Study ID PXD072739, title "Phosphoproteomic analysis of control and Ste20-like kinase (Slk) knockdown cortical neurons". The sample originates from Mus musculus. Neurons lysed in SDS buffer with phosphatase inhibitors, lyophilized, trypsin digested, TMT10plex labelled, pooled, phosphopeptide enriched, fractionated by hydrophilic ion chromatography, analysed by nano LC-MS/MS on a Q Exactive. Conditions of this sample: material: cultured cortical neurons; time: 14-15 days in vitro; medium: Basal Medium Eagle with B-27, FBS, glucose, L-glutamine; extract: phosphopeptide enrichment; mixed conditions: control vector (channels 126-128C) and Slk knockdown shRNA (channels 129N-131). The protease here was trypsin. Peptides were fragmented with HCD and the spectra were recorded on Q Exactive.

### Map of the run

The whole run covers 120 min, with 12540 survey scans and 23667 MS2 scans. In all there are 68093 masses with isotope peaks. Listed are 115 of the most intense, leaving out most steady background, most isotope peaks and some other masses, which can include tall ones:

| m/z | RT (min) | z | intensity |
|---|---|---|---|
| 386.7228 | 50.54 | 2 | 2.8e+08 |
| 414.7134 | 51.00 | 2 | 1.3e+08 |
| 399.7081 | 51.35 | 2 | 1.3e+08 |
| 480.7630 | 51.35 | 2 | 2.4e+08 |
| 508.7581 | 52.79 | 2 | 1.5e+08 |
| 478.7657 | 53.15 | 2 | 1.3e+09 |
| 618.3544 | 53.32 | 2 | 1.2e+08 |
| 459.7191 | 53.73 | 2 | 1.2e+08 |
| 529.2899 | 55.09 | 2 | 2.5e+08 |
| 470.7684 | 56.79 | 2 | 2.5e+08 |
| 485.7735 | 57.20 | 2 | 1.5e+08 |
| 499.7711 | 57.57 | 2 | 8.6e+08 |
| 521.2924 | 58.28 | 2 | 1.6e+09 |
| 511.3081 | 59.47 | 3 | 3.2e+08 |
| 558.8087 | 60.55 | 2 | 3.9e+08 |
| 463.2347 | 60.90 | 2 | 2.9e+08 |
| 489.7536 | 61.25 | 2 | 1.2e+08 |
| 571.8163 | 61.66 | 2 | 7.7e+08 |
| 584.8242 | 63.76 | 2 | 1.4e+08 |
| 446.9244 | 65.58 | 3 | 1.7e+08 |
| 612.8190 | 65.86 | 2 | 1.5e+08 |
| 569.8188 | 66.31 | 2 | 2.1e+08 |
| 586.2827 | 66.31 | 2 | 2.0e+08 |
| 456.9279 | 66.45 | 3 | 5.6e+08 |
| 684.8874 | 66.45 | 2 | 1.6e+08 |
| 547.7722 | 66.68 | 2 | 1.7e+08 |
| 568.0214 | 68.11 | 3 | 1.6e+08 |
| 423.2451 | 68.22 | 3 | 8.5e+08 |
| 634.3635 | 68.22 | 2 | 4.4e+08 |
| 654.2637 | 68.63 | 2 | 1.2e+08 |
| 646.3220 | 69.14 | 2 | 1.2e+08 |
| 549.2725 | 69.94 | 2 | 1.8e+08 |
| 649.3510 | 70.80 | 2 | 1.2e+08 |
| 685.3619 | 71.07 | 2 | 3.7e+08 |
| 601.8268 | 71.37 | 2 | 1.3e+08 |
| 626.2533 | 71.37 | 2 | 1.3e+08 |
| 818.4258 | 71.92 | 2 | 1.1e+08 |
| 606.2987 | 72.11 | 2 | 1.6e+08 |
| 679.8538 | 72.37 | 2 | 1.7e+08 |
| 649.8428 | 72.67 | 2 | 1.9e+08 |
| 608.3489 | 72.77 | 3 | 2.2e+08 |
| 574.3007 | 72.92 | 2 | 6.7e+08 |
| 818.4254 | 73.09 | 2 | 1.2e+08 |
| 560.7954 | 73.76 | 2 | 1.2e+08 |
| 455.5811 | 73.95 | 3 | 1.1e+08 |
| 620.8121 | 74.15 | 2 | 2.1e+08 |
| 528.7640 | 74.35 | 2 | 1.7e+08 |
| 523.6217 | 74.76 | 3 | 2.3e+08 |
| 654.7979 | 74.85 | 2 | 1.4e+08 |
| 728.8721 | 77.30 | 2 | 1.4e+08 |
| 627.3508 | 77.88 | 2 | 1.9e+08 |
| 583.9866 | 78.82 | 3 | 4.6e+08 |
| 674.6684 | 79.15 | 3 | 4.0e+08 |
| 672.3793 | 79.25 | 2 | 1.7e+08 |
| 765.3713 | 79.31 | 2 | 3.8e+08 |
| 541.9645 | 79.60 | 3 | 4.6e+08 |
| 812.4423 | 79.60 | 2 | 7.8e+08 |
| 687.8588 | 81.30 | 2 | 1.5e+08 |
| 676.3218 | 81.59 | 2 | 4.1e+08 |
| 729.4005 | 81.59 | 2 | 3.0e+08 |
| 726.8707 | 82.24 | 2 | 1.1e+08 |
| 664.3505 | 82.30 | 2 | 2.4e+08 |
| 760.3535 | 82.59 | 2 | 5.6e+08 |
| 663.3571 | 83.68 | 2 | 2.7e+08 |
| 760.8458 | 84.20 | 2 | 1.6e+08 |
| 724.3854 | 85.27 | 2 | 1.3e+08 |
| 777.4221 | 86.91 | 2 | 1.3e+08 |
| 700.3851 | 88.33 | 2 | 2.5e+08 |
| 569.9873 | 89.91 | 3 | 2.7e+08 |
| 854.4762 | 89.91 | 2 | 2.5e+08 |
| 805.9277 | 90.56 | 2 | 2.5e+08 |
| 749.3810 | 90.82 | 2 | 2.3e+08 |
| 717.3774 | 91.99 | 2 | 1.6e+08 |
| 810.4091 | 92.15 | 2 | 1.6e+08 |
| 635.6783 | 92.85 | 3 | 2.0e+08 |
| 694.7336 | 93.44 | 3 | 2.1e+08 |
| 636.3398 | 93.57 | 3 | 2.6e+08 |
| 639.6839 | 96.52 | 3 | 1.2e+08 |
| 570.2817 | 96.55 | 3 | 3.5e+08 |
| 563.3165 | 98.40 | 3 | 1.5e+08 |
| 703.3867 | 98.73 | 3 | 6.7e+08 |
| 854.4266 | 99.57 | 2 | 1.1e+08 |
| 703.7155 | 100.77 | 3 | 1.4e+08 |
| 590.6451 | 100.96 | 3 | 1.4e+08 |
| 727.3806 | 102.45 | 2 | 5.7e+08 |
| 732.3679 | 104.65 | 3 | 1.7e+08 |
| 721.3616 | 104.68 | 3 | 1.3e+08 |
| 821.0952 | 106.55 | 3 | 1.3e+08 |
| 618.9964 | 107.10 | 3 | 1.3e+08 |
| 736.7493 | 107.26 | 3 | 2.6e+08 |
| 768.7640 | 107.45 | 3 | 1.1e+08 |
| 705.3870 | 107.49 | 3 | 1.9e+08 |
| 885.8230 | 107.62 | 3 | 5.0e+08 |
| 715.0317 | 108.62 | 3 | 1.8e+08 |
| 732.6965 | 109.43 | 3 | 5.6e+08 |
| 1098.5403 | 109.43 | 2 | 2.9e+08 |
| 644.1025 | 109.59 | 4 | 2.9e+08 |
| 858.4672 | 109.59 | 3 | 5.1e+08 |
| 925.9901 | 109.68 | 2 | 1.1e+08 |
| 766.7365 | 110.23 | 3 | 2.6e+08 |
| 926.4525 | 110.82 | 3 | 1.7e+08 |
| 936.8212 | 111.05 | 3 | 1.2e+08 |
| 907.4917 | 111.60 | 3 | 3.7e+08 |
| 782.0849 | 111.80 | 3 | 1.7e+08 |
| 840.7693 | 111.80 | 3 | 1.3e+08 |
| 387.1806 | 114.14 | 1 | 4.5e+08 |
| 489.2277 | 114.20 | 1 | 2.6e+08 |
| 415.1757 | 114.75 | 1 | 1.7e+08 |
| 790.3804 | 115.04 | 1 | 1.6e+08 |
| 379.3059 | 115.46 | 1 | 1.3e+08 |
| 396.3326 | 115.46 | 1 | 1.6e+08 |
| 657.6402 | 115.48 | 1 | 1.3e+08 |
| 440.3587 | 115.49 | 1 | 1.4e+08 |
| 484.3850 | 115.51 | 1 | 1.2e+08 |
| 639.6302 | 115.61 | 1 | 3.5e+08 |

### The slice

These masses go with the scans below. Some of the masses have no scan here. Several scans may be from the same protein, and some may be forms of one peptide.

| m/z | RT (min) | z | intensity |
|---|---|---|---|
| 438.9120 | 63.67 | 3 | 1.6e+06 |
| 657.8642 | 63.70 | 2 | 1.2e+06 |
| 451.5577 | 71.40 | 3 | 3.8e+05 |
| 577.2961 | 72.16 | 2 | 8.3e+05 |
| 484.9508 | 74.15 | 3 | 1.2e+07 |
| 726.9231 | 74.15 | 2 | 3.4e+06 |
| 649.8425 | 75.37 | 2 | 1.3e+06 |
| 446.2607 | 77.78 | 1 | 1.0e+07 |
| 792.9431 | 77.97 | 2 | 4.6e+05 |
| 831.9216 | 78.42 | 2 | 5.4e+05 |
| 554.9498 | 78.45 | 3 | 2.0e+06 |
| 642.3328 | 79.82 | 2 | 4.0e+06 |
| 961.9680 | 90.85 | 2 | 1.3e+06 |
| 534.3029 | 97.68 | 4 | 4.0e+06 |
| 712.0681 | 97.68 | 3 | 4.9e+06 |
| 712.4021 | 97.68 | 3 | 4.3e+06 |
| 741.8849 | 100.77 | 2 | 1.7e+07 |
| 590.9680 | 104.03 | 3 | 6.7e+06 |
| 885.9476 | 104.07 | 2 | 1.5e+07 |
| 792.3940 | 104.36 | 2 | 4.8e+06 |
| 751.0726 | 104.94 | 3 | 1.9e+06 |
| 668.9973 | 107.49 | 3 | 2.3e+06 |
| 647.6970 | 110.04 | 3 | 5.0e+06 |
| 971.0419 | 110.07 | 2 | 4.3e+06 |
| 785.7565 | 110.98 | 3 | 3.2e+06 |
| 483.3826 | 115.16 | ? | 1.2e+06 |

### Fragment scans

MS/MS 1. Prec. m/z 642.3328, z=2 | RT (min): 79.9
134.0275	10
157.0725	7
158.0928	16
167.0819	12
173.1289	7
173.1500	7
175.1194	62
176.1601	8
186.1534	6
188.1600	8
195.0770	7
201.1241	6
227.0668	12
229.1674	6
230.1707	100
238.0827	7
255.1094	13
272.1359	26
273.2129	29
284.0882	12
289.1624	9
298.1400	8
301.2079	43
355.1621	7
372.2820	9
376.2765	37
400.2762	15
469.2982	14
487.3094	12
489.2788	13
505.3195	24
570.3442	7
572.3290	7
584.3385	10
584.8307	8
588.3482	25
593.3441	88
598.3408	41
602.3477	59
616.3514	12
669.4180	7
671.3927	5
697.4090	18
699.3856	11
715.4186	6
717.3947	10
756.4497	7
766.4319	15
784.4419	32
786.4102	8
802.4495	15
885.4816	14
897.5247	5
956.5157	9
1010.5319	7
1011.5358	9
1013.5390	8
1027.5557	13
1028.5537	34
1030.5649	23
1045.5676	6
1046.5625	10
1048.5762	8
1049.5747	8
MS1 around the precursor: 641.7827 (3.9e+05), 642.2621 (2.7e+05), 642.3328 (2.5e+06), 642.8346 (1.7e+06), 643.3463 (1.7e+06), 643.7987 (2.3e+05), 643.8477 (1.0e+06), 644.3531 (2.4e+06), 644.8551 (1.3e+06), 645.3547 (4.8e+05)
Peptide: [TMT6plex]-AVS[Phospho]EVSINR, 98%
Peak assignments: 158.0928 y(1)-NH3; 173.1289 SI-CO internal; 175.1194 y(1); 201.1241 SI internal; 230.1707 whole tag; 272.1359 y(2)-NH3; 273.2129 a(1); 289.1624 y(2); 301.2079 b(1); 372.2820 a(2); 400.2762 b(2); 469.2982 b(3)-H3PO4; 489.2788 y(4); 588.3482 y(5); 593.3441 parent-H3PO4++; 598.3408 b(4)-H3PO4; 697.4090 b(5)-H3PO4; 699.3856 y(6)-H2O; 717.3947 y(6); 784.4419 b(6)-H3PO4; 786.4102 y(7)-H3PO4; 885.4816 y(8)-H3PO4; 897.5247 b(7)-H3PO4

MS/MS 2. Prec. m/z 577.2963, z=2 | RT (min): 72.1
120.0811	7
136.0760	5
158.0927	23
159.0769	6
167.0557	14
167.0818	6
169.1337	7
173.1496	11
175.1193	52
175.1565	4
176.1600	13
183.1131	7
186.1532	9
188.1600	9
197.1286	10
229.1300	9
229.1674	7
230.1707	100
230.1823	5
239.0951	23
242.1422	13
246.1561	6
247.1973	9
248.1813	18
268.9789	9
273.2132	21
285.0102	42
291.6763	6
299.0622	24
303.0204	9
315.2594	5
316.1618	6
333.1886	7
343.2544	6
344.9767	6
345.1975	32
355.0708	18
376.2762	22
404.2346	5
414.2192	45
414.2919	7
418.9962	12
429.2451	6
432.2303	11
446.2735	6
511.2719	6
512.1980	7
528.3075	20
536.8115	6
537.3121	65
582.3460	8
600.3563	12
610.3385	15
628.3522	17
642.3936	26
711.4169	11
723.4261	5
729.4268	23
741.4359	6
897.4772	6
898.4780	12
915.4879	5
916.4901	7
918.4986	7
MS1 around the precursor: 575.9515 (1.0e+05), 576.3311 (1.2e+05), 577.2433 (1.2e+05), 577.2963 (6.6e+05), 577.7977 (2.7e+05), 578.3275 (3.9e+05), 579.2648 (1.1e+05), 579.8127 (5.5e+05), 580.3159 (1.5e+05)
Peptide: [TMT6plex]-DS[Phospho]PVLSAR, 99%
Peak assignments: 158.0927 y(1)-NH3; 175.1193 y(1); 229.1300 y(2)-NH3; 230.1707 whole tag; 246.1561 y(2); 316.1618 y(3)-NH3; 333.1886 y(3); 345.1975 b(1); 414.2192 b(2)-H3PO4; 429.2451 y(4)-NH3; 446.2735 y(4); 511.2719 b(3)-H3PO4; 512.1980 b(2); 528.3075 parent-H3PO4++; 610.3385 b(4)-H3PO4; 642.3936 y(6); 711.4169 y(7)-H3PO4; 723.4261 b(5)-H3PO4

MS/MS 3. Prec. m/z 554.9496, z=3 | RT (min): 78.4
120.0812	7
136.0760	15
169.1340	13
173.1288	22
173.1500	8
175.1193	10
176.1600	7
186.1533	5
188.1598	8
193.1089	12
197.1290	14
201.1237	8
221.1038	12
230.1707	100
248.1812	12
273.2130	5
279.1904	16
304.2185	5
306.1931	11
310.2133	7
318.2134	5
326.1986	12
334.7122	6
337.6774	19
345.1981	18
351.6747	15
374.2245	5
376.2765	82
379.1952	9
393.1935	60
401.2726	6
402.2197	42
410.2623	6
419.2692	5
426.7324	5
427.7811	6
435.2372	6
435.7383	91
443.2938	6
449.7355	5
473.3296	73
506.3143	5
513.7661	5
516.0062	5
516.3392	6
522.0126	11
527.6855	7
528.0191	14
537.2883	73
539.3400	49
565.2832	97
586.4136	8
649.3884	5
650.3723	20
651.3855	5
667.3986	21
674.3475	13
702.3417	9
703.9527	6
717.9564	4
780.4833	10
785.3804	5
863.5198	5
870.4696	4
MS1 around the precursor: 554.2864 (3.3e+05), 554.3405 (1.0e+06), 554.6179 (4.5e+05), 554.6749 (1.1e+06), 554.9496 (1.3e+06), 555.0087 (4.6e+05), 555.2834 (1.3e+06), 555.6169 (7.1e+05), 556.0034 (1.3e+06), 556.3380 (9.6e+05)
Peptide: [TMT6plex]-DGYHT[Phospho]LQYK[TMT6plex], 99%
Peak assignments: 136.0760 imm. Y; 230.1707 whole tag; 345.1981 b(1); 351.6747 b(4)++; 374.2245 a(2); 376.2765 y(1); 393.1935 b(5)-H3PO4++; 402.2197 b(2); 449.7355 b(6)-H3PO4++; 513.7661 b(7)-H3PO4++; 537.2883 a(3); 539.3400 y(2); 565.2832 b(3); 649.3884 y(3)-H2O; 650.3723 y(3)-NH3; 667.3986 y(3); 674.3475 a(4); 702.3417 b(4); 780.4833 y(4); 785.3804 b(5)-H3PO4; 863.5198 y(5)-H3PO4

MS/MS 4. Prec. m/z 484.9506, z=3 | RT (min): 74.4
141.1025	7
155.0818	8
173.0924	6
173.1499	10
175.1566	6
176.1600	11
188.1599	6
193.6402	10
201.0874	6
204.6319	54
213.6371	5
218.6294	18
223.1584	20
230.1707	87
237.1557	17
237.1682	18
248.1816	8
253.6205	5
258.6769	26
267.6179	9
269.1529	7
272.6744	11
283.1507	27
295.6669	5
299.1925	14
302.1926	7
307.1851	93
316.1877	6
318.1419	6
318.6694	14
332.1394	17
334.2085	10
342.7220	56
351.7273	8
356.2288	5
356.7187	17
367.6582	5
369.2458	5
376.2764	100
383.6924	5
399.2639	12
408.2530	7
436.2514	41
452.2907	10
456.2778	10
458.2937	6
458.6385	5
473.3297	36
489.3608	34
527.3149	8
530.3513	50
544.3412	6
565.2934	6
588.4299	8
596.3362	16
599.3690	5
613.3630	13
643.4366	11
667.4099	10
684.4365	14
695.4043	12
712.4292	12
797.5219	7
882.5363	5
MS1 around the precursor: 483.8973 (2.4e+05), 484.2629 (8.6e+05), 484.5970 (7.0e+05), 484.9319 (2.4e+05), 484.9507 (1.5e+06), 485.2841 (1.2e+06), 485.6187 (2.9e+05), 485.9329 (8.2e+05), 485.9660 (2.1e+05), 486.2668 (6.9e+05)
Peptide: [TMT6plex]-RSAS[Phospho]VLGPK[TMT6plex], 99%
Peak assignments: 193.6402 b(1)++; 230.1707 whole tag; 237.1557 b(2)++; 237.1682 y(2)++; 272.6744 b(3)++; 307.1851 b(4)-H3PO4++; 356.7187 b(5)-H3PO4++; 376.2764 y(1); 452.2907 parent-H3PO4+++; 456.2778 b(2)-NH3; 473.3297 y(2); 527.3149 b(3)-NH3; 530.3513 y(3); 544.3412 b(3); 613.3630 b(4)-H3PO4; 643.4366 y(4); 712.4292 b(5)-H3PO4; 882.5363 b(7)-H3PO4

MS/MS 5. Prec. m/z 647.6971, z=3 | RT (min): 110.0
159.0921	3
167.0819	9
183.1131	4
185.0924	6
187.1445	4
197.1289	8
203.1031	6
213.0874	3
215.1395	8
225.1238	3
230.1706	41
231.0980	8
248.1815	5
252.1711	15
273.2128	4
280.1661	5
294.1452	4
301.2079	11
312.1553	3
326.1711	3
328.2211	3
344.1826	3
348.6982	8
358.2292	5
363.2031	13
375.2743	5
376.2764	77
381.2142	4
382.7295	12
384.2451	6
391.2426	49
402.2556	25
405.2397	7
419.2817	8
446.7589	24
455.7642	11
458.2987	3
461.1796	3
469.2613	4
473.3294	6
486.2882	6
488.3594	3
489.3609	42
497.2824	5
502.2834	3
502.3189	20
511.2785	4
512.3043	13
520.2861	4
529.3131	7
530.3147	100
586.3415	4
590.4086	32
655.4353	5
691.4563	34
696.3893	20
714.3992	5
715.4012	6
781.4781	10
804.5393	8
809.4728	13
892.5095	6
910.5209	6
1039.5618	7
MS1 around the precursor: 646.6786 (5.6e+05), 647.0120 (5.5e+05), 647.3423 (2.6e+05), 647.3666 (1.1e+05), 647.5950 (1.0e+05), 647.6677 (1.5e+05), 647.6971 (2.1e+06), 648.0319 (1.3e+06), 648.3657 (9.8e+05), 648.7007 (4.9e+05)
Peptide: [TMT6plex]-ATQPS[Phospho]LTELTTLK[TMT6plex], 95% or [TMT6plex]-ATQPSLT[Phospho]ELTTLK[TMT6plex], 5%
The doubt is over which residue is modified.
Peak assignments under the best match: 185.0924 TT-H2O internal; 187.1445 LT-CO internal; 197.1289 LT-H2O internal; 203.1031 TT internal; 213.0874 TE-H2O internal; 215.1395 LT internal; 230.1706 whole tag; 231.0980 TE internal; 273.2128 a(1); 301.2079 b(1); 326.1711 LTE-H2O internal; 344.1826 LTE internal; 376.2764 y(1); 384.2451 b(2)-H2O; 402.2556 b(2); 489.3609 y(2); 502.3189 a(3); 512.3043 b(3)-H2O; 530.3147 b(3); 590.4086 y(3); 691.4563 y(4); 696.3893 b(5)-H3PO4; 804.5393 y(5); 809.4728 b(6)-H3PO4; 910.5209 b(7)-H3PO4; 1039.5618 b(8)-H3PO4

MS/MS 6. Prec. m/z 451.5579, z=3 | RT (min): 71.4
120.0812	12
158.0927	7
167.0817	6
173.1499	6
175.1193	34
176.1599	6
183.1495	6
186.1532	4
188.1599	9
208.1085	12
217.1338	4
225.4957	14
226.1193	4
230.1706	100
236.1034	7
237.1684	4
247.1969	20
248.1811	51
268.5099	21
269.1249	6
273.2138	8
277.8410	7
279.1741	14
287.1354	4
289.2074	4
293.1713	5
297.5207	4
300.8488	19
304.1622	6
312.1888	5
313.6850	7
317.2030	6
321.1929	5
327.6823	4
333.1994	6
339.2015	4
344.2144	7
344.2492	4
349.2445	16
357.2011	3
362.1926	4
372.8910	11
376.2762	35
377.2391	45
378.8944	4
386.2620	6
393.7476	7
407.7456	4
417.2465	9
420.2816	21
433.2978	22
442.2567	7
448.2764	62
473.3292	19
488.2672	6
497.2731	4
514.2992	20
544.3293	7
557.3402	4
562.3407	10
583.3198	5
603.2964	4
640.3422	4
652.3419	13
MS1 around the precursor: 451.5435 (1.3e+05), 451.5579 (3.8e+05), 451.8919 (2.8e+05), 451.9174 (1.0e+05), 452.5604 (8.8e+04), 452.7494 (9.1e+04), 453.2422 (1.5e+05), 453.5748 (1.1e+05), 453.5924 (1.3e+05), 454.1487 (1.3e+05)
Peptide: [TMT6plex]-FAHSS[Phospho]PLER, 65% or [TMT6plex]-FAHS[Phospho]SPLER, 35%
The doubt is over which residue is modified.
Peak assignments under the best match: 120.0812 imm. F; 158.0927 y(1)-NH3; 175.1193 y(1); 230.1706 whole tag; 287.1354 y(2)-NH3; 293.1713 b(3)++; 304.1622 y(2); 327.6823 b(4)-H2O++; 349.2445 a(1); 377.2391 b(1); 417.2465 y(3); 420.2816 a(2); 448.2764 b(2); 497.2731 y(4)-NH3; 514.2992 y(4); 557.3402 a(3); 583.3198 y(5)-H3PO4

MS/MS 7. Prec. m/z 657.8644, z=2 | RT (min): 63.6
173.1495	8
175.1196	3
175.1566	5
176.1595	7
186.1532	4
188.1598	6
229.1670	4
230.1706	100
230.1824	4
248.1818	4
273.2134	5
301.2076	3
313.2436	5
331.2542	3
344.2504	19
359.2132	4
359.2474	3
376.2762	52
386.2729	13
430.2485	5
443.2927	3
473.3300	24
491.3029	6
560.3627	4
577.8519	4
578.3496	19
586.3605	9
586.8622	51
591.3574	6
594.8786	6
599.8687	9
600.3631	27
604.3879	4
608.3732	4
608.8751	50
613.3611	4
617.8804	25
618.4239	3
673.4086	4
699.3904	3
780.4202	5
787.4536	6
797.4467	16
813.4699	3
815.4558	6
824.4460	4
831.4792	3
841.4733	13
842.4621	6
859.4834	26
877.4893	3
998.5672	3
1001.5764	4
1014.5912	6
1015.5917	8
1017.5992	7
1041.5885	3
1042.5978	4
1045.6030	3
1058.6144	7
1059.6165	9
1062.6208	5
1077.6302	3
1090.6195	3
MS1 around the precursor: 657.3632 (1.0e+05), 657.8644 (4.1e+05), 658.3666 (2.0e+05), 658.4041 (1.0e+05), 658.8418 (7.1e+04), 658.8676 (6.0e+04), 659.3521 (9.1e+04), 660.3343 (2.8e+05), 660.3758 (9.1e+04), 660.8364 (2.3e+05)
Peptide: [TMT6plex]-RGTS[Phospho]LDK[TMT6plex], 85% or [TMT6plex]-RGT[Phospho]SLDK[TMT6plex], 5%
The doubt is over which residue is modified.
Peak assignments under the best match: 230.1706 whole tag; 359.2474 y(1)-NH3; 376.2762 y(1); 386.2729 b(1); 443.2927 b(2); 491.3029 y(2); 604.3879 y(3); 608.8751 parent-H3PO4++; 613.3611 b(4)-H3PO4; 673.4086 y(4)-H3PO4; 831.4792 y(6)-H3PO4; 841.4733 b(6)-H3PO4

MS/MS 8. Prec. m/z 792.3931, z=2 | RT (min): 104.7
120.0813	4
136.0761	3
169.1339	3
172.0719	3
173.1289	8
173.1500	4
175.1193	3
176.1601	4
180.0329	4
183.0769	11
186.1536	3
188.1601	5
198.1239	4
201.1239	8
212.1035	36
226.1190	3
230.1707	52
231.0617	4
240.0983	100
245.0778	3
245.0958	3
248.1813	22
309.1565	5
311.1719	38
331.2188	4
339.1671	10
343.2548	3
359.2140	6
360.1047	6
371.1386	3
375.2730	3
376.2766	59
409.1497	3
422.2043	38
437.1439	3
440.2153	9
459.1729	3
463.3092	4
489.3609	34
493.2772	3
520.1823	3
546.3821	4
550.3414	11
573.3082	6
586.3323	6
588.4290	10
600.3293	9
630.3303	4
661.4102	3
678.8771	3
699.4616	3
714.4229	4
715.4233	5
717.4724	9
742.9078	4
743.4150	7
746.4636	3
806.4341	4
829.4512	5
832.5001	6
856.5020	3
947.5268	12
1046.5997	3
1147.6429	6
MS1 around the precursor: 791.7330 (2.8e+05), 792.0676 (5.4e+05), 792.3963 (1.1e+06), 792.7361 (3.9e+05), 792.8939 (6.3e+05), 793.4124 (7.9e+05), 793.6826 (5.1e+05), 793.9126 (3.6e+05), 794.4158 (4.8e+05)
Peptide: unassigned

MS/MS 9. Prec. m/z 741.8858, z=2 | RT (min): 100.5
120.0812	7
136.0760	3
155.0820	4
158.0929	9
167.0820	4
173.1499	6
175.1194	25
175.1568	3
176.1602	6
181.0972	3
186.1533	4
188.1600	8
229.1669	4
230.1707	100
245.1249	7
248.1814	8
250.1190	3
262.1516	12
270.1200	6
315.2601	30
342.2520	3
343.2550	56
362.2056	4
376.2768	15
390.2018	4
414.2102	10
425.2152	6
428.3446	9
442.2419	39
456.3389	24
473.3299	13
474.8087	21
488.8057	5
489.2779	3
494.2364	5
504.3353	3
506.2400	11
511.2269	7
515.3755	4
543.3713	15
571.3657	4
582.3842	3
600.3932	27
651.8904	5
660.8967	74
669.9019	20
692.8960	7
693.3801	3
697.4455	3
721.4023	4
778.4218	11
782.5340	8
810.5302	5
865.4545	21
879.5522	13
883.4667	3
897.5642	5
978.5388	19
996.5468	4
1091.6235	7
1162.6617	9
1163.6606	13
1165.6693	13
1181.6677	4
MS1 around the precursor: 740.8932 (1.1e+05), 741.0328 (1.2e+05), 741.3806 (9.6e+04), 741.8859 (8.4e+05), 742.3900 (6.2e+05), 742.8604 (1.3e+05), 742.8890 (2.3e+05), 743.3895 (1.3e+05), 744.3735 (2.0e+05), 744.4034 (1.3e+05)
Peptide: [TMT6plex]-LISGPLS[Phospho]PM[Oxidation]SR, 99%
Peak assignments: 158.0929 y(1)-NH3; 175.1194 y(1); 230.1707 whole tag; 245.1249 y(2)-NH3; 262.1516 y(2); 315.2601 a(1); 343.2550 b(1); 428.3446 a(2); 442.2419 y(4)-CH4SO; 456.3389 b(2); 506.2400 y(4); 515.3755 a(3); 543.3713 b(3); 582.3842 b(4)-H2O; 600.3932 b(4); 692.8960 parent-H3PO4++; 697.4455 b(5); 782.5340 a(6); 810.5302 b(6); 879.5522 b(7)-H3PO4

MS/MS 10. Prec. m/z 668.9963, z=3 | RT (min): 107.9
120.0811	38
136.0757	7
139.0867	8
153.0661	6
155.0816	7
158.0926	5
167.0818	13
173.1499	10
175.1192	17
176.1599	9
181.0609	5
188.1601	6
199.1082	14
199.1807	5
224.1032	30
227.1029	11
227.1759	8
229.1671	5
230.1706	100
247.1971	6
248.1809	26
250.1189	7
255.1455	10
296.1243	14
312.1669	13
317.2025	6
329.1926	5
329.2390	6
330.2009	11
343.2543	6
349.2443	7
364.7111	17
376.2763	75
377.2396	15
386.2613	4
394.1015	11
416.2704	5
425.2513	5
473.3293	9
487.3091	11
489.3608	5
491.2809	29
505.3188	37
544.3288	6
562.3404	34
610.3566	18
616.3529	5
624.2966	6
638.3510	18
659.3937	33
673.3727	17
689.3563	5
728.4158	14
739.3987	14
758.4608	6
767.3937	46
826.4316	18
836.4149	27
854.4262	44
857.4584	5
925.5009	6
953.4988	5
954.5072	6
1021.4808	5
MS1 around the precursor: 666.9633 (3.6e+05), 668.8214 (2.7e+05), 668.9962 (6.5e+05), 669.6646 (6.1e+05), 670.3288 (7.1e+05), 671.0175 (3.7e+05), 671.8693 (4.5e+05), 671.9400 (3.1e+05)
Peptide: [TMT6plex]-FNFESVPES[Phospho]PGEK[TMT6plex], 99%
Peak assignments: 120.0811 imm. F; 155.0816 PG internal; 199.1082 PE-CO internal; 227.1029 PE internal; 230.1706 whole tag; 330.2009 y(4)++; 349.2443 a(1); 364.7111 y(5)-H3PO4++; 376.2763 y(1); 377.2396 b(1); 394.1015 PES[Phospho] internal; 487.3091 y(2)-H2O; 491.2809 b(2); 505.3188 y(2); 544.3288 y(3)-H2O; 562.3404 y(3); 610.3566 a(3); 638.3510 b(3); 659.3937 y(4); 728.4158 y(5)-H3PO4; 739.3987 a(4); 767.3937 b(4); 826.4316 a(5); 836.4149 b(5)-H2O; 854.4262 b(5); 857.4584 y(6)-H3PO4; 925.5009 a(6); 953.4988 b(6); 954.5072 y(7)-H3PO4

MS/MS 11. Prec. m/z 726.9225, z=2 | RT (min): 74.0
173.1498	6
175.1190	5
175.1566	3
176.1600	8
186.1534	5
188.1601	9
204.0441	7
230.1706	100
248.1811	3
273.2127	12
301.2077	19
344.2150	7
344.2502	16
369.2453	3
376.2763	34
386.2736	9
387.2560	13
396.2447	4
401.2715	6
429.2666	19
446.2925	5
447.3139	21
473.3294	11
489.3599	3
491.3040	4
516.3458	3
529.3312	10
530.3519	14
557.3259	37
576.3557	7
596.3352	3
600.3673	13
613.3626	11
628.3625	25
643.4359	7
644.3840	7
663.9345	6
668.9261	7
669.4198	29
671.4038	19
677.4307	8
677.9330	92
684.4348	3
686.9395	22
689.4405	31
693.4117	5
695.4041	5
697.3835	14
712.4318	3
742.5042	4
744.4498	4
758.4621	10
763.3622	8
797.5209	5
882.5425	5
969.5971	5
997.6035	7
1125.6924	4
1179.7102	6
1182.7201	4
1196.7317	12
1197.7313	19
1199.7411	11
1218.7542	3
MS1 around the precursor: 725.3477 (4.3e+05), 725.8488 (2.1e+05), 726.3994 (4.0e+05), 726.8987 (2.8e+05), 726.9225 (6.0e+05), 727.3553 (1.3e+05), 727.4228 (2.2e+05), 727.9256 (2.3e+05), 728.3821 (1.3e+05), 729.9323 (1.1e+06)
Same neutral mass as scan 4, in a different charge state and at about the same time. The peaks in common include that scan's y(1), y(2), y(3) and y(4).
Peptide: [TMT6plex]-RSAS[Phospho]VLGPK[TMT6plex], 65% or [TMT6plex]-RS[Phospho]ASVLGPK[TMT6plex], 35%
The doubt is over which residue is modified.
Peak assignments under the best match: 230.1706 whole tag; 376.2763 y(1); 386.2736 b(1); 473.3294 y(2); 516.3458 a(3); 530.3519 y(3); 613.3626 b(4)-H3PO4; 643.4359 y(4); 677.9330 parent-H3PO4++; 712.4318 b(5)-H3PO4; 742.5042 y(5); 882.5425 b(7)-H3PO4; 969.5971 y(8)-H3PO4

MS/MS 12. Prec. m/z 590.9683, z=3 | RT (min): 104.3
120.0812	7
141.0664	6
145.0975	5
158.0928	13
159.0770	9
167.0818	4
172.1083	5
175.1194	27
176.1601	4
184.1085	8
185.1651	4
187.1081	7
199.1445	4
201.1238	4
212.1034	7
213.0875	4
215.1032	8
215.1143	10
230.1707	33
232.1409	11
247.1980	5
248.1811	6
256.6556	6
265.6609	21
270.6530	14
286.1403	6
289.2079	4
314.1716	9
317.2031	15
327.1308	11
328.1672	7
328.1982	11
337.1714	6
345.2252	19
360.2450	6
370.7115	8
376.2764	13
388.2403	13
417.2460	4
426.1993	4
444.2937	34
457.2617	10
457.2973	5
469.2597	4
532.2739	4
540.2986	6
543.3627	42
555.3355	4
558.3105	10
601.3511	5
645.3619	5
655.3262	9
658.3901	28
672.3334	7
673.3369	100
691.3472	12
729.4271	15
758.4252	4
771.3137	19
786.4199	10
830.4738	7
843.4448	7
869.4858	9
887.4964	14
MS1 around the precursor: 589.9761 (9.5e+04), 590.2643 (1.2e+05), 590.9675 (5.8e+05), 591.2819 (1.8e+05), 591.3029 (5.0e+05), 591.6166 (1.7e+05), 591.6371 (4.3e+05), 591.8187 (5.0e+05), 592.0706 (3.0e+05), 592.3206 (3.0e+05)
Peptide: [TMT6plex]-SAS[Phospho]TDLGTADVVLGR, 80% or [TMT6plex]-SAST[Phospho]DLGTADVVLGR, 15%
The doubt is over which residue is modified.
Peak assignments under the best match: 141.0664 GT-H2O internal; 158.0928 y(1)-NH3; 159.0770 GT internal; 175.1194 y(1); 187.1081 DV-CO internal; 199.1445 VV internal; 215.1032 DV internal; 215.1143 y(2)-NH3; 230.1707 whole tag; 232.1409 y(2); 286.1403 DLG internal; 289.2079 a(1); 314.1716 DVV internal; 317.2031 b(1); 328.1982 y(3)-NH3; 345.2252 y(3); 360.2450 a(2); 388.2403 b(2); 444.2937 y(4); 457.2617 b(3)-H3PO4; 543.3627 y(5); 558.3105 y(11)++; 658.3901 y(6); 673.3369 b(5)-H3PO4; 729.4271 y(7); 771.3137 b(5); 786.4199 b(6)-H3PO4; 830.4738 y(8); 843.4448 b(7)-H3PO4; 869.4858 y(9)-H2O; 887.4964 y(9)

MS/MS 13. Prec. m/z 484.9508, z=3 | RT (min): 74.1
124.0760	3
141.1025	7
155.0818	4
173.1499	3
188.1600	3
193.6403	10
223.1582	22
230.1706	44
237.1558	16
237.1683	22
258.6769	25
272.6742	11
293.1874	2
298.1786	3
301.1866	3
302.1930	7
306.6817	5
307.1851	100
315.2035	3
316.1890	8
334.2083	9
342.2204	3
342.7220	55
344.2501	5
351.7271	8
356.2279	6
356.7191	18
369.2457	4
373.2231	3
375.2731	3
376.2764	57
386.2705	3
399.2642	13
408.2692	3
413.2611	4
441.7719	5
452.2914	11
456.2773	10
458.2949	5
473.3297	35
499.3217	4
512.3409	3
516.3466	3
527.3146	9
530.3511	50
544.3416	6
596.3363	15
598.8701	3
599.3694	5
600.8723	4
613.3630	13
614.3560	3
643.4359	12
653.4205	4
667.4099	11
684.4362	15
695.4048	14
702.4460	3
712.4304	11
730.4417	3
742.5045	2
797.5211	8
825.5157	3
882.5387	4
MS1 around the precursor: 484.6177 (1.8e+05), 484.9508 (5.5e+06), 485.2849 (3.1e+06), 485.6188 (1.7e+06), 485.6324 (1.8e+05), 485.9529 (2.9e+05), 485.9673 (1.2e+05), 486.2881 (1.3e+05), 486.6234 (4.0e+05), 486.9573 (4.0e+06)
Same precursor as scan 4 and at about the same time. The peaks in common include scan 4's b(2)++, b(3), b(3)++, y(1), y(2), y(2)++, y(3) and y(4).
Peptide: [TMT6plex]-RSAS[Phospho]VLGPK[TMT6plex], 99%
Peak assignments: 155.0818 GP internal; 193.6403 b(1)++; 230.1706 whole tag; 237.1558 b(2)++; 237.1683 y(2)++; 272.6742 b(3)++; 307.1851 b(4)-H3PO4++; 356.7191 b(5)-H3PO4++; 376.2764 y(1); 386.2705 b(1); 413.2611 b(6)-H3PO4++; 441.7719 b(7)-H3PO4++; 452.2914 parent-H3PO4+++; 456.2773 b(2)-NH3; 473.3297 y(2); 512.3409 y(3)-H2O; 516.3466 a(3); 527.3146 b(3)-NH3; 530.3511 y(3); 544.3416 b(3); 613.3630 b(4)-H3PO4; 643.4359 y(4); 712.4304 b(5)-H3PO4; 742.5045 y(5); 825.5157 b(6)-H3PO4; 882.5387 b(7)-H3PO4

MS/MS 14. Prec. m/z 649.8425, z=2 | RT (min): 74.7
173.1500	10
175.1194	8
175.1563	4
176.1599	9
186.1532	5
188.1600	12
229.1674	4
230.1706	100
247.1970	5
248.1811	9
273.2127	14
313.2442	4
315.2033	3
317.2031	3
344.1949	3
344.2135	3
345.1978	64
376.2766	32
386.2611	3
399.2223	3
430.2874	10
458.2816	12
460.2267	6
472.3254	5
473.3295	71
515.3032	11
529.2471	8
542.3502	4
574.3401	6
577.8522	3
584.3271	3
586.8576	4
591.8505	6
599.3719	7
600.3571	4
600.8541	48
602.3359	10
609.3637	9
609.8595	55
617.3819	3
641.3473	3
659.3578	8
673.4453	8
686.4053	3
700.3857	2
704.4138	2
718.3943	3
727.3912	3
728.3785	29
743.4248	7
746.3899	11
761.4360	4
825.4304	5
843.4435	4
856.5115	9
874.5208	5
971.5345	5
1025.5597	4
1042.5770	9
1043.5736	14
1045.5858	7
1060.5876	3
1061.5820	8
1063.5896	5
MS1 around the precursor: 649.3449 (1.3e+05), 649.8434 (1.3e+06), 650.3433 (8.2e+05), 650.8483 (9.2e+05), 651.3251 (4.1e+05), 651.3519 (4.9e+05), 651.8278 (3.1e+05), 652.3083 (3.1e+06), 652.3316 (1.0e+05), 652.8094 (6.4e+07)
Peptide: none found

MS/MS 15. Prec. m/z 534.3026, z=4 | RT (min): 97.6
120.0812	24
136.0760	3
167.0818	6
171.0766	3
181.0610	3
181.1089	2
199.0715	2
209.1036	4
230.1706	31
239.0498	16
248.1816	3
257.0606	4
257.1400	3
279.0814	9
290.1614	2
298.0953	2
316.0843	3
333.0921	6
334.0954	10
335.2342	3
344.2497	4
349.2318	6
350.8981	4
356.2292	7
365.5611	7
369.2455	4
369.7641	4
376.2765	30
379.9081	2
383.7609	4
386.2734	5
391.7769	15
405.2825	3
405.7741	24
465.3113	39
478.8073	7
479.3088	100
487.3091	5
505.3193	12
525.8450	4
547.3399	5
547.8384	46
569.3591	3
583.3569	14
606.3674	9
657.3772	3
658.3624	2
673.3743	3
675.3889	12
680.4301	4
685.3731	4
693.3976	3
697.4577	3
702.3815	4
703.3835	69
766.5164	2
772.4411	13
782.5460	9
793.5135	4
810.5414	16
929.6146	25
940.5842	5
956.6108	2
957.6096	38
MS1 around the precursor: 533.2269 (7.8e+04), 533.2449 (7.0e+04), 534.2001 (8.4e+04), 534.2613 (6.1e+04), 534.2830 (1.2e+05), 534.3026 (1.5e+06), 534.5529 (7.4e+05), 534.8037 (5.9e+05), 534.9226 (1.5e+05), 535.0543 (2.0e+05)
Peptide: [TMT6plex]-RPLTLFHAVPS[Phospho]TEK[TMT6plex], 95%
Peak assignments: 120.0812 imm. F; 181.1089 HA-CO internal; 209.1036 HA internal; 230.1706 whole tag; 349.2318 b(4)++; 365.5611 b(7)+++; 376.2765 y(1); 386.2734 b(1); 405.7741 b(5)++; 465.3113 b(2)-H2O; 479.3088 b(6)++; 487.3091 y(2)-H2O; 505.3193 y(2); 547.8384 b(7)++; 583.3569 b(8)++; 606.3674 y(3); 675.3889 y(4)-H3PO4; 680.4301 b(4)-NH3; 697.4577 b(4); 772.4411 y(5)-H3PO4; 782.5460 a(5); 793.5135 b(5)-NH3; 810.5414 b(5); 929.6146 a(6); 940.5842 b(6)-NH3; 957.6096 b(6)

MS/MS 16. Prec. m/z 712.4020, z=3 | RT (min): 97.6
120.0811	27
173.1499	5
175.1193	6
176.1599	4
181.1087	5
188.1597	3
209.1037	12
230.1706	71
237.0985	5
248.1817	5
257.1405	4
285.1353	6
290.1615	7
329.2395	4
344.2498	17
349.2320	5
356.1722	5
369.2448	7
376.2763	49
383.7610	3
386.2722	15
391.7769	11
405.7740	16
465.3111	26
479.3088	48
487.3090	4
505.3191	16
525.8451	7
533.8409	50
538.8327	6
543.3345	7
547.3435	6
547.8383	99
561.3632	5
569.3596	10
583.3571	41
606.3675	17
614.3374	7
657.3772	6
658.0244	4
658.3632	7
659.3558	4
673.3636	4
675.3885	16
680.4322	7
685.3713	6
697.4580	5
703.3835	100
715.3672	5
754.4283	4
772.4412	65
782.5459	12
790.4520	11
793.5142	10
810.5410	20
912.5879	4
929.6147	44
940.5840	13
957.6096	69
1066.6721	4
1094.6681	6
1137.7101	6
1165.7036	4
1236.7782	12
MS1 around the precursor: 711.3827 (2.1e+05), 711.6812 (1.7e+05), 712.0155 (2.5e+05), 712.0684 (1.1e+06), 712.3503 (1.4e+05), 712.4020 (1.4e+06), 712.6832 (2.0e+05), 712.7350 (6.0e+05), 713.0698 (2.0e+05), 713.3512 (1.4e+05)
Peptide: [TMT6plex]-RPLTLFHAVPS[Phospho]TEK[TMT6plex] as its M+1 isotope, 98%
Peak assignments: 120.0811 imm. F; 181.1087 HA-CO internal; 209.1037 HA internal; 230.1706 whole tag; 257.1405 FH-CO internal; 285.1353 FH internal; 349.2320 b(4)++; 356.1722 FHA internal; 376.2763 y(1); 386.2722 b(1); 405.7740 b(5)++; 465.3111 b(2)-H2O; 479.3088 b(6)++; 487.3090 y(2)-H2O; 505.3191 y(2); 538.8327 b(7)-H2O++; 547.8383 b(7)++; 583.3571 b(8)++; 606.3675 y(3); 675.3885 y(4)-H3PO4; 680.4322 b(4)-NH3; 697.4580 b(4); 772.4412 y(5)-H3PO4; 782.5459 a(5); 793.5142 b(5)-NH3; 810.5410 b(5); 929.6147 a(6); 940.5840 b(6)-NH3; 957.6096 b(6); 1066.6721 a(7); 1094.6681 b(7); 1137.7101 a(8); 1165.7036 b(8)

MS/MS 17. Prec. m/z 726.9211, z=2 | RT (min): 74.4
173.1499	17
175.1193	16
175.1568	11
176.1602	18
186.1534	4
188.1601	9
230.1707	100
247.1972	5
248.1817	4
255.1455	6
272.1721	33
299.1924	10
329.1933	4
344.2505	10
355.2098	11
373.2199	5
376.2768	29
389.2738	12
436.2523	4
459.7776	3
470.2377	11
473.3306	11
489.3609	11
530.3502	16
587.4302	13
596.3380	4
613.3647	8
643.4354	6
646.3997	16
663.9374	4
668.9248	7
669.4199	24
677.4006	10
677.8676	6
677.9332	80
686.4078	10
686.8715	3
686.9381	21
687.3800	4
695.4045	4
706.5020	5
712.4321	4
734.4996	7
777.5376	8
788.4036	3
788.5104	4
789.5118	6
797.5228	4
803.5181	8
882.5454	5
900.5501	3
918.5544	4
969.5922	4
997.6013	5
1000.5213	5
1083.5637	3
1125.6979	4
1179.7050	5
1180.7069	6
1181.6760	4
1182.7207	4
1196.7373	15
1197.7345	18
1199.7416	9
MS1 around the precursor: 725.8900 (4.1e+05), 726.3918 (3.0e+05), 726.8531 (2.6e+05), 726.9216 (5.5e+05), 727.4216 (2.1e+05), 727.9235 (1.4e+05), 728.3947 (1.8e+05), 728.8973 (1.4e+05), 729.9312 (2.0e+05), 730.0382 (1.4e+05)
The same neutral mass as scan 4, in a different charge state and at about the same time. A modification may sit on another residue here, which would move the fragments between the two sites. Recurring here: that scan's y(1), y(2), y(3) and y(4).
Peptide: [TMT6plex]-RS[Phospho]ASVLGPK[TMT6plex], 80% or [TMT6plex]-RSAS[Phospho]VLGPK[TMT6plex], 20%
The doubt is over which residue is modified.
Peak assignments under the best match: 230.1707 whole tag; 376.2768 y(1); 473.3306 y(2); 530.3502 y(3); 613.3647 b(4)-H3PO4; 643.4354 y(4); 677.9332 parent-H3PO4++; 712.4321 b(5)-H3PO4; 882.5454 b(7)-H3PO4; 969.5922 y(8)-H3PO4

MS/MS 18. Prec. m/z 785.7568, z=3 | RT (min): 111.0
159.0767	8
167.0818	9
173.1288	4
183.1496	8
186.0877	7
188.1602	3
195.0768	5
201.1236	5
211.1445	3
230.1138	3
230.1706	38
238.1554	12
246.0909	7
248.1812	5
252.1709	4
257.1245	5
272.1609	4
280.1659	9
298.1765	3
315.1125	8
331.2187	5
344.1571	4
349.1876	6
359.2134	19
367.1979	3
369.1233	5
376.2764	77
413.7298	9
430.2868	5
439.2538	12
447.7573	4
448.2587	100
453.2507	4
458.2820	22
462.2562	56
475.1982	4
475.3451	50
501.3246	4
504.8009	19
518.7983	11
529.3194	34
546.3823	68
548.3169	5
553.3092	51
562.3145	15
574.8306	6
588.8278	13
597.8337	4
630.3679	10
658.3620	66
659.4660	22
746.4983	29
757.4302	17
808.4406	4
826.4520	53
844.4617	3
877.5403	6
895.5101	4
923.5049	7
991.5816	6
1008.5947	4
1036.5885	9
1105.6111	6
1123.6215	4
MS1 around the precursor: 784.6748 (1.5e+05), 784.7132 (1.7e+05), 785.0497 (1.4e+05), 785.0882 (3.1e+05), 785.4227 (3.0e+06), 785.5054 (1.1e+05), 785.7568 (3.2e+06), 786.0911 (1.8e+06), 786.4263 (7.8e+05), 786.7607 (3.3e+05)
Peptide: [TMT6plex]-EVAEVS[Phospho]PLSAANMSIAVK[TMT6plex] as its M+1 isotope, 99%
Peak assignments: 159.0767 SA internal; 173.1288 LS-CO internal; 183.1496 PL-CO internal; 186.0877 AN internal; 201.1236 LS internal; 211.1445 PL internal; 230.1138 SAA internal; 230.1706 whole tag; 246.0909 NM internal; 257.1245 AAN internal; 272.1609 LSA internal; 280.1659 PLS-H2O internal; 298.1765 PLS internal; 331.2187 a(1); 344.1571 SAAN internal; 359.2134 b(1); 376.2764 y(1); 430.2868 a(2); 458.2820 b(2); 475.3451 y(2); 501.3246 a(3); 529.3194 b(3); 546.3823 y(3); 630.3679 a(4); 658.3620 b(4); 659.4660 y(4); 746.4983 y(5); 757.4302 b(5); 826.4520 b(6)-H3PO4; 877.5403 y(6); 923.5049 b(7)-H3PO4; 991.5816 y(7); 1036.5885 b(8)-H3PO4; 1123.6215 b(9)-H3PO4

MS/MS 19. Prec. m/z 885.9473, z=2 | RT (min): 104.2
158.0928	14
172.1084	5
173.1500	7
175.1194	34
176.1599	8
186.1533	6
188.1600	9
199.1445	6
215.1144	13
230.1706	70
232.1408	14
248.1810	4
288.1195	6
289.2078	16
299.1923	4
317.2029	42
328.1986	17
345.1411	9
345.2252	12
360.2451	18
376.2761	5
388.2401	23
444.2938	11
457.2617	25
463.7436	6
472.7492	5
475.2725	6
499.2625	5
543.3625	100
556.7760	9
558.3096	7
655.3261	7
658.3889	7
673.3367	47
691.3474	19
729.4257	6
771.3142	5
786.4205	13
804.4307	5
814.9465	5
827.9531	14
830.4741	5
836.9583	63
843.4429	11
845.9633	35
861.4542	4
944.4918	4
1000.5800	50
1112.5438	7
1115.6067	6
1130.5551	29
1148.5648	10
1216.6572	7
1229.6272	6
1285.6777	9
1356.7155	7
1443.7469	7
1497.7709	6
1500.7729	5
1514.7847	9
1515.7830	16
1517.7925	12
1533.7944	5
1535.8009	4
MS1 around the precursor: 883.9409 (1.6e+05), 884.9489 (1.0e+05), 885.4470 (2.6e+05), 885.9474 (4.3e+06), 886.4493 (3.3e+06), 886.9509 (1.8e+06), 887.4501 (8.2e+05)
Peptide: [TMT6plex]-SAS[Phospho]TDLGTADVVLGR, 70% or [TMT6plex]-SAST[Phospho]DLGTADVVLGR, 30%
The doubt is over which residue is modified.
Peak assignments under the best match: 158.0928 y(1)-NH3; 175.1194 y(1); 199.1445 VV internal; 215.1144 y(2)-NH3; 230.1706 whole tag; 232.1408 y(2); 288.1195 TAD internal; 289.2078 a(1); 317.2029 b(1); 328.1986 y(3)-NH3; 345.1411 GTAD internal; 345.2252 y(3); 360.2451 a(2); 388.2401 b(2); 444.2938 y(4); 457.2617 b(3)-H3PO4; 543.3625 y(5); 558.3096 y(11)++; 658.3889 y(6); 673.3367 b(5)-H3PO4; 729.4257 y(7); 771.3142 b(5); 786.4205 b(6)-H3PO4; 830.4741 y(8); 836.9583 parent-H3PO4++; 843.4429 b(7)-H3PO4; 944.4918 b(8)-H3PO4; 1000.5800 y(10); 1115.6067 y(11); 1130.5551 b(10)-H3PO4; 1216.6572 y(12); 1229.6272 b(11)-H3PO4; 1285.6777 y(13)-H3PO4; 1356.7155 y(14)-H3PO4

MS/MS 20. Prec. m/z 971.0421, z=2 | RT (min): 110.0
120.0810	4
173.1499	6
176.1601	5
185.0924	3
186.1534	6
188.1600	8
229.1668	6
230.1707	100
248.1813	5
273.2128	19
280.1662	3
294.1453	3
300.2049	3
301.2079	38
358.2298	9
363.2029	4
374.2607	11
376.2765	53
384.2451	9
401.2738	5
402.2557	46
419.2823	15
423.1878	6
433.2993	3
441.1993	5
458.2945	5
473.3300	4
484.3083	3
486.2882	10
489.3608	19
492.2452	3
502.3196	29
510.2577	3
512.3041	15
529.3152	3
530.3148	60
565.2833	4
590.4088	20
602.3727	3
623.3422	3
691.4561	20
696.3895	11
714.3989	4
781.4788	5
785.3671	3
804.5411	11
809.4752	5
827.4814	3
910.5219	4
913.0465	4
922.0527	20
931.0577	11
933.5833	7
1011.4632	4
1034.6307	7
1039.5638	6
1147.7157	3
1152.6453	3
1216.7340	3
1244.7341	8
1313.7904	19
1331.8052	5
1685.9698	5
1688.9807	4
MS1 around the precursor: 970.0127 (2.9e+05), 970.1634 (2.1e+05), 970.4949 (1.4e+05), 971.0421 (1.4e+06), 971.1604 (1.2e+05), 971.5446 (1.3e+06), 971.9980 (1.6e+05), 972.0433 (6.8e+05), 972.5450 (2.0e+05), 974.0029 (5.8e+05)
The same neutral mass as scan 5, in a different charge state and at about the same time. The peaks in common include scan 5's b(1), b(2), b(3), y(1), y(2), y(3), y(4) and y(5).
Peptide: [TMT6plex]-ATQPS[Phospho]LTELTTLK[TMT6plex], 90% or [TMT6plex]-ATQPSLT[Phospho]ELTTLK[TMT6plex], 10%
The doubt is over which residue is modified.
Peak assignments under the best match: 230.1707 whole tag; 273.2128 a(1); 301.2079 b(1); 374.2607 a(2); 376.2765 y(1); 384.2451 b(2)-H2O; 402.2557 b(2); 458.2945 y(6)-H2O++; 489.3608 y(2); 502.3196 a(3); 512.3041 b(3)-H2O; 530.3148 b(3); 590.4088 y(3); 691.4561 y(4); 696.3895 b(5)-H3PO4; 804.5411 y(5); 809.4752 b(6)-H3PO4; 910.5219 b(7)-H3PO4; 922.0527 parent-H3PO4++; 933.5833 y(6); 1034.6307 y(7); 1039.5638 b(8)-H3PO4; 1147.7157 y(8); 1152.6453 b(9)-H3PO4; 1216.7340 y(9)-H3PO4; 1313.7904 y(10)-H3PO4

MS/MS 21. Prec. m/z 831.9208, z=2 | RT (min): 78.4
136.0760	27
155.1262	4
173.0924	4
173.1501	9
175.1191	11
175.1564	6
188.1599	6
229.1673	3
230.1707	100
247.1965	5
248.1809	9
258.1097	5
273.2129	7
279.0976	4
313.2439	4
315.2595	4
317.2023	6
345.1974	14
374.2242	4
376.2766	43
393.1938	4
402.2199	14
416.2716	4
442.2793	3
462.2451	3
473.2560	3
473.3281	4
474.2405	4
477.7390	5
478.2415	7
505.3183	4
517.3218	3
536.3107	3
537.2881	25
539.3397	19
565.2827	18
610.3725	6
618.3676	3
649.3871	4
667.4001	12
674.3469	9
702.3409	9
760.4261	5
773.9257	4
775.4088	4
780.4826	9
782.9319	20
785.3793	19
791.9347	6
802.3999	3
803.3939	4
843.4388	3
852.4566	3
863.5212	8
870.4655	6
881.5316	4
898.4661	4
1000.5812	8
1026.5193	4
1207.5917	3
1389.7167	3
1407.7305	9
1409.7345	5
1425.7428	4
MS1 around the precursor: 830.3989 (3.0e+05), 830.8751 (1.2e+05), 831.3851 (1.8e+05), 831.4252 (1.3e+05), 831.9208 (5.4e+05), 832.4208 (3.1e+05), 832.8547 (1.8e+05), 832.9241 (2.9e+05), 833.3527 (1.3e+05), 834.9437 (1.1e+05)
Same neutral mass as scan 3, in a different charge state and at about the same time. Recurring here: that scan's b(1), b(2), b(3), b(4), y(1), y(2), y(3) and y(4).
Peptide: [TMT6plex]-DGYHT[Phospho]LQYK[TMT6plex], 99%
Peak assignments: 136.0760 imm. Y; 230.1707 whole tag; 317.2023 a(1); 345.1974 b(1); 374.2242 a(2); 376.2766 y(1); 393.1938 b(5)-H3PO4++; 402.2199 b(2); 537.2881 a(3); 539.3397 y(2); 565.2827 b(3); 649.3871 y(3)-H2O; 667.4001 y(3); 674.3469 a(4); 702.3409 b(4); 780.4826 y(4); 782.9319 parent-H3PO4++; 785.3793 b(5)-H3PO4; 863.5212 y(5)-H3PO4; 898.4661 b(6)-H3PO4; 1000.5812 y(6)-H3PO4; 1026.5193 b(7)-H3PO4

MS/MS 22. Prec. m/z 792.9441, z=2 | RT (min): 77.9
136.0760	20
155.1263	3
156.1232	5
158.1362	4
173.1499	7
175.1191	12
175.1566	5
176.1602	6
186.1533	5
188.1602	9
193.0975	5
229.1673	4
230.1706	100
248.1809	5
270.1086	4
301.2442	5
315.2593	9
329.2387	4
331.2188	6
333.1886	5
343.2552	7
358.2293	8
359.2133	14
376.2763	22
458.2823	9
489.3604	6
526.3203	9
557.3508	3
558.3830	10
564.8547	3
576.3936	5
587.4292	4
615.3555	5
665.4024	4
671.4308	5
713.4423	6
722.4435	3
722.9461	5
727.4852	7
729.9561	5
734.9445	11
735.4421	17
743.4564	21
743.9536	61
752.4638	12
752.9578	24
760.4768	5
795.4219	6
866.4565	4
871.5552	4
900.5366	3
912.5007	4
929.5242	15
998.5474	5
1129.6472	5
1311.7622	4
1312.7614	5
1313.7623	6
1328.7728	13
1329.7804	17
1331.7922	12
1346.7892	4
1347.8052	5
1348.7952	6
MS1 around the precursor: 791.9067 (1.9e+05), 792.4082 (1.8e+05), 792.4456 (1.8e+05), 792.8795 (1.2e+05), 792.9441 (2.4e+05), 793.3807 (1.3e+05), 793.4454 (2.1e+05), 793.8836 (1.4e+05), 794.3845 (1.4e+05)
Peptide: [TMT6plex]-EVVRTDS[Phospho]LK[TMT6plex], 98%
Peak assignments: 230.1706 whole tag; 331.2188 a(1); 359.2133 b(1); 376.2763 y(1); 458.2823 b(2); 489.3604 y(2); 557.3508 b(3); 558.3830 y(3)-H3PO4; 564.8547 y(8)-H3PO4++; 743.9536 parent-H3PO4++; 912.5007 b(6)-NH3; 929.5242 b(6); 998.5474 b(7)-H3PO4

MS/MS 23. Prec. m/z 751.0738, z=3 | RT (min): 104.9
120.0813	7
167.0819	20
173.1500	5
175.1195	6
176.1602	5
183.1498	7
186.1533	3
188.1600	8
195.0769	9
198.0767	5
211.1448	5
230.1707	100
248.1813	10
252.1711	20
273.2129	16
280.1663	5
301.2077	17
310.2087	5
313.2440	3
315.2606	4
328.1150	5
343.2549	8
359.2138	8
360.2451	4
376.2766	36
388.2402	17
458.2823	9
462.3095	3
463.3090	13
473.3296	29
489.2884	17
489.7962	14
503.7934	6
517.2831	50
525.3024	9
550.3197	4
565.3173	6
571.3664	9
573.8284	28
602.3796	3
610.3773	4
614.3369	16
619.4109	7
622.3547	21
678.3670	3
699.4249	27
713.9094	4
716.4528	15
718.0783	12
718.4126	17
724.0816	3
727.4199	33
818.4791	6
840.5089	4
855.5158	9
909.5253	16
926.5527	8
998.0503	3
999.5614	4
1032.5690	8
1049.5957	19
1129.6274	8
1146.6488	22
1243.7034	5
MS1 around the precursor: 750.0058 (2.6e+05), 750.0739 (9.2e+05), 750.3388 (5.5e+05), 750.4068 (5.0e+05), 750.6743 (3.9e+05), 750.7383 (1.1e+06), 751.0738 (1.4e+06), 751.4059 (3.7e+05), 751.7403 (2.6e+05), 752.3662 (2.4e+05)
Peptide: [TMT6plex]-ASEPLLS[Phospho]PPPFGESRK[TMT6plex] as its M+1 isotope, 99%
Peak assignments: 120.0813 imm. F; 183.1498 PL-CO internal; 211.1448 PL internal; 230.1707 whole tag; 273.2129 a(1); 301.2077 b(1); 310.2087 y(3)++; 360.2451 a(2); 376.2766 y(1); 388.2402 b(2); 489.2884 a(3); 517.2831 b(3); 525.3024 y(7)++; 565.3173 y(8)-NH3++; 573.8284 y(8)++; 602.3796 y(3)-NH3; 614.3369 b(4); 619.4109 y(3); 622.3547 y(9)++; 699.4249 a(5); 718.0783 parent-H3PO4+++; 718.4126 parent-H3PO4+++ iso1; 727.4199 b(5); 818.4791 y(13)-H3PO4++; 840.5089 b(6); 909.5253 b(7)-H3PO4; 1032.5690 y(7)-NH3; 1049.5957 y(7); 1129.6274 y(8)-NH3; 1146.6488 y(8); 1243.7034 y(9)

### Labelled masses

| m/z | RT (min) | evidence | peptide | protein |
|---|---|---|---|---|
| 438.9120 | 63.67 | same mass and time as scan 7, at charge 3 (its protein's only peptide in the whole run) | [TMT6plex]-RGTS[Phospho]LDK[TMT6plex] (site uncertain) | Eef1akmt2 (rests on one peptide) |
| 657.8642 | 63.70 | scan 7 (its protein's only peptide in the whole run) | [TMT6plex]-RGTS[Phospho]LDK[TMT6plex] (site uncertain) | Eef1akmt2 (rests on one peptide) |
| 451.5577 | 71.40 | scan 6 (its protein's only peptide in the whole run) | [TMT6plex]-FAHSS[Phospho]PLER (site uncertain) | Birc2 (rests on one peptide) |
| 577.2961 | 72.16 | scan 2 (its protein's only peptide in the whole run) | [TMT6plex]-DS[Phospho]PVLSAR | Phrf1 (rests on one peptide) |
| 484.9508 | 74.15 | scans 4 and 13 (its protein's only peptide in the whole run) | [TMT6plex]-RSAS[Phospho]VLGPK[TMT6plex] | Cacna1a (rests on one peptide) |
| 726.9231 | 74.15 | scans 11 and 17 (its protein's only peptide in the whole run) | [TMT6plex]-RS[Phospho]ASVLGPK[TMT6plex] (site uncertain) | Cacna1a (rests on one peptide) |
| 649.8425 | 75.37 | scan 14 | unknown | - |
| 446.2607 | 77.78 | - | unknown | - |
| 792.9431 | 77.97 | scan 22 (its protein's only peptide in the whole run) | [TMT6plex]-EVVRTDS[Phospho]LK[TMT6plex] | Nr4a2 (or a close relative) (rests on one peptide) |
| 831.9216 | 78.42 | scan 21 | [TMT6plex]-DGYHT[Phospho]LQYK[TMT6plex] | Dlgap1 |
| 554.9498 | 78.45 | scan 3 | [TMT6plex]-DGYHT[Phospho]LQYK[TMT6plex] | Dlgap1 |
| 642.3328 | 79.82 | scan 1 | [TMT6plex]-AVS[Phospho]EVSINR | Dlgap1 |
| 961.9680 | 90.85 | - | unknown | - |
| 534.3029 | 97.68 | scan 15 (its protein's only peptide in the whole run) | [TMT6plex]-RPLTLFHAVPS[Phospho]TEK[TMT6plex] | Arhgap26 (rests on one peptide) |
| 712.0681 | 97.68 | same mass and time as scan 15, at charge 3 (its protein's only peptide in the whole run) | [TMT6plex]-RPLTLFHAVPS[Phospho]TEK[TMT6plex] | Arhgap26 (rests on one peptide) |
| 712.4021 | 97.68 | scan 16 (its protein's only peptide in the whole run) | [TMT6plex]-RPLTLFHAVPS[Phospho]TEK[TMT6plex] as its M+1 isotope | Arhgap26 (rests on one peptide) |
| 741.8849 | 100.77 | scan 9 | [TMT6plex]-LISGPLS[Phospho]PM[Oxidation]SR | Prrc2a |
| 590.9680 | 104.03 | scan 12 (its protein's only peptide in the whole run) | [TMT6plex]-SAS[Phospho]TDLGTADVVLGR (site uncertain) | R3hdm2 (rests on one peptide) |
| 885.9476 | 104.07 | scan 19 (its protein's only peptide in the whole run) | [TMT6plex]-SAS[Phospho]TDLGTADVVLGR (site uncertain) | R3hdm2 (rests on one peptide) |
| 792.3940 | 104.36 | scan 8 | unknown | - |
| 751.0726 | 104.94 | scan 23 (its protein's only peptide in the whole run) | [TMT6plex]-ASEPLLS[Phospho]PPPFGESRK[TMT6plex] as its M+1 isotope | Kmt2d (rests on one peptide) |
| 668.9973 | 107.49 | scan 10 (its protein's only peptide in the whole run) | [TMT6plex]-FNFESVPES[Phospho]PGEK[TMT6plex] | Trappc9 (rests on one peptide) |
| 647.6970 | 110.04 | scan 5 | [TMT6plex]-ATQPS[Phospho]LTELTTLK[TMT6plex] (site uncertain) | Dlgap1 |
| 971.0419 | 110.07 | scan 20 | [TMT6plex]-ATQPS[Phospho]LTELTTLK[TMT6plex] (site uncertain) | Dlgap1 |
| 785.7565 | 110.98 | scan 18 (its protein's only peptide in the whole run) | [TMT6plex]-EVAEVS[Phospho]PLSAANMSIAVK[TMT6plex] as its M+1 isotope | Cacna1a (rests on one peptide) |
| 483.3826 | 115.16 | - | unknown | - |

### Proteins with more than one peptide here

- Scans 1, 3, 5, 20 and 21: 3 peptides of Disks large-associated protein 1 (Dlgap1, Q9D415). These scans cover residues 116-124, 385-397 and 416-424 of its 992 residues.
- Scans 4, 11, 13, 17 and 18: 2 peptides of Voltage-dependent P/Q-type calcium channel subunit alpha-1A (Cacna1a, P97445). These scans cover residues 747-764 and 2075-2083 of its 2368 residues.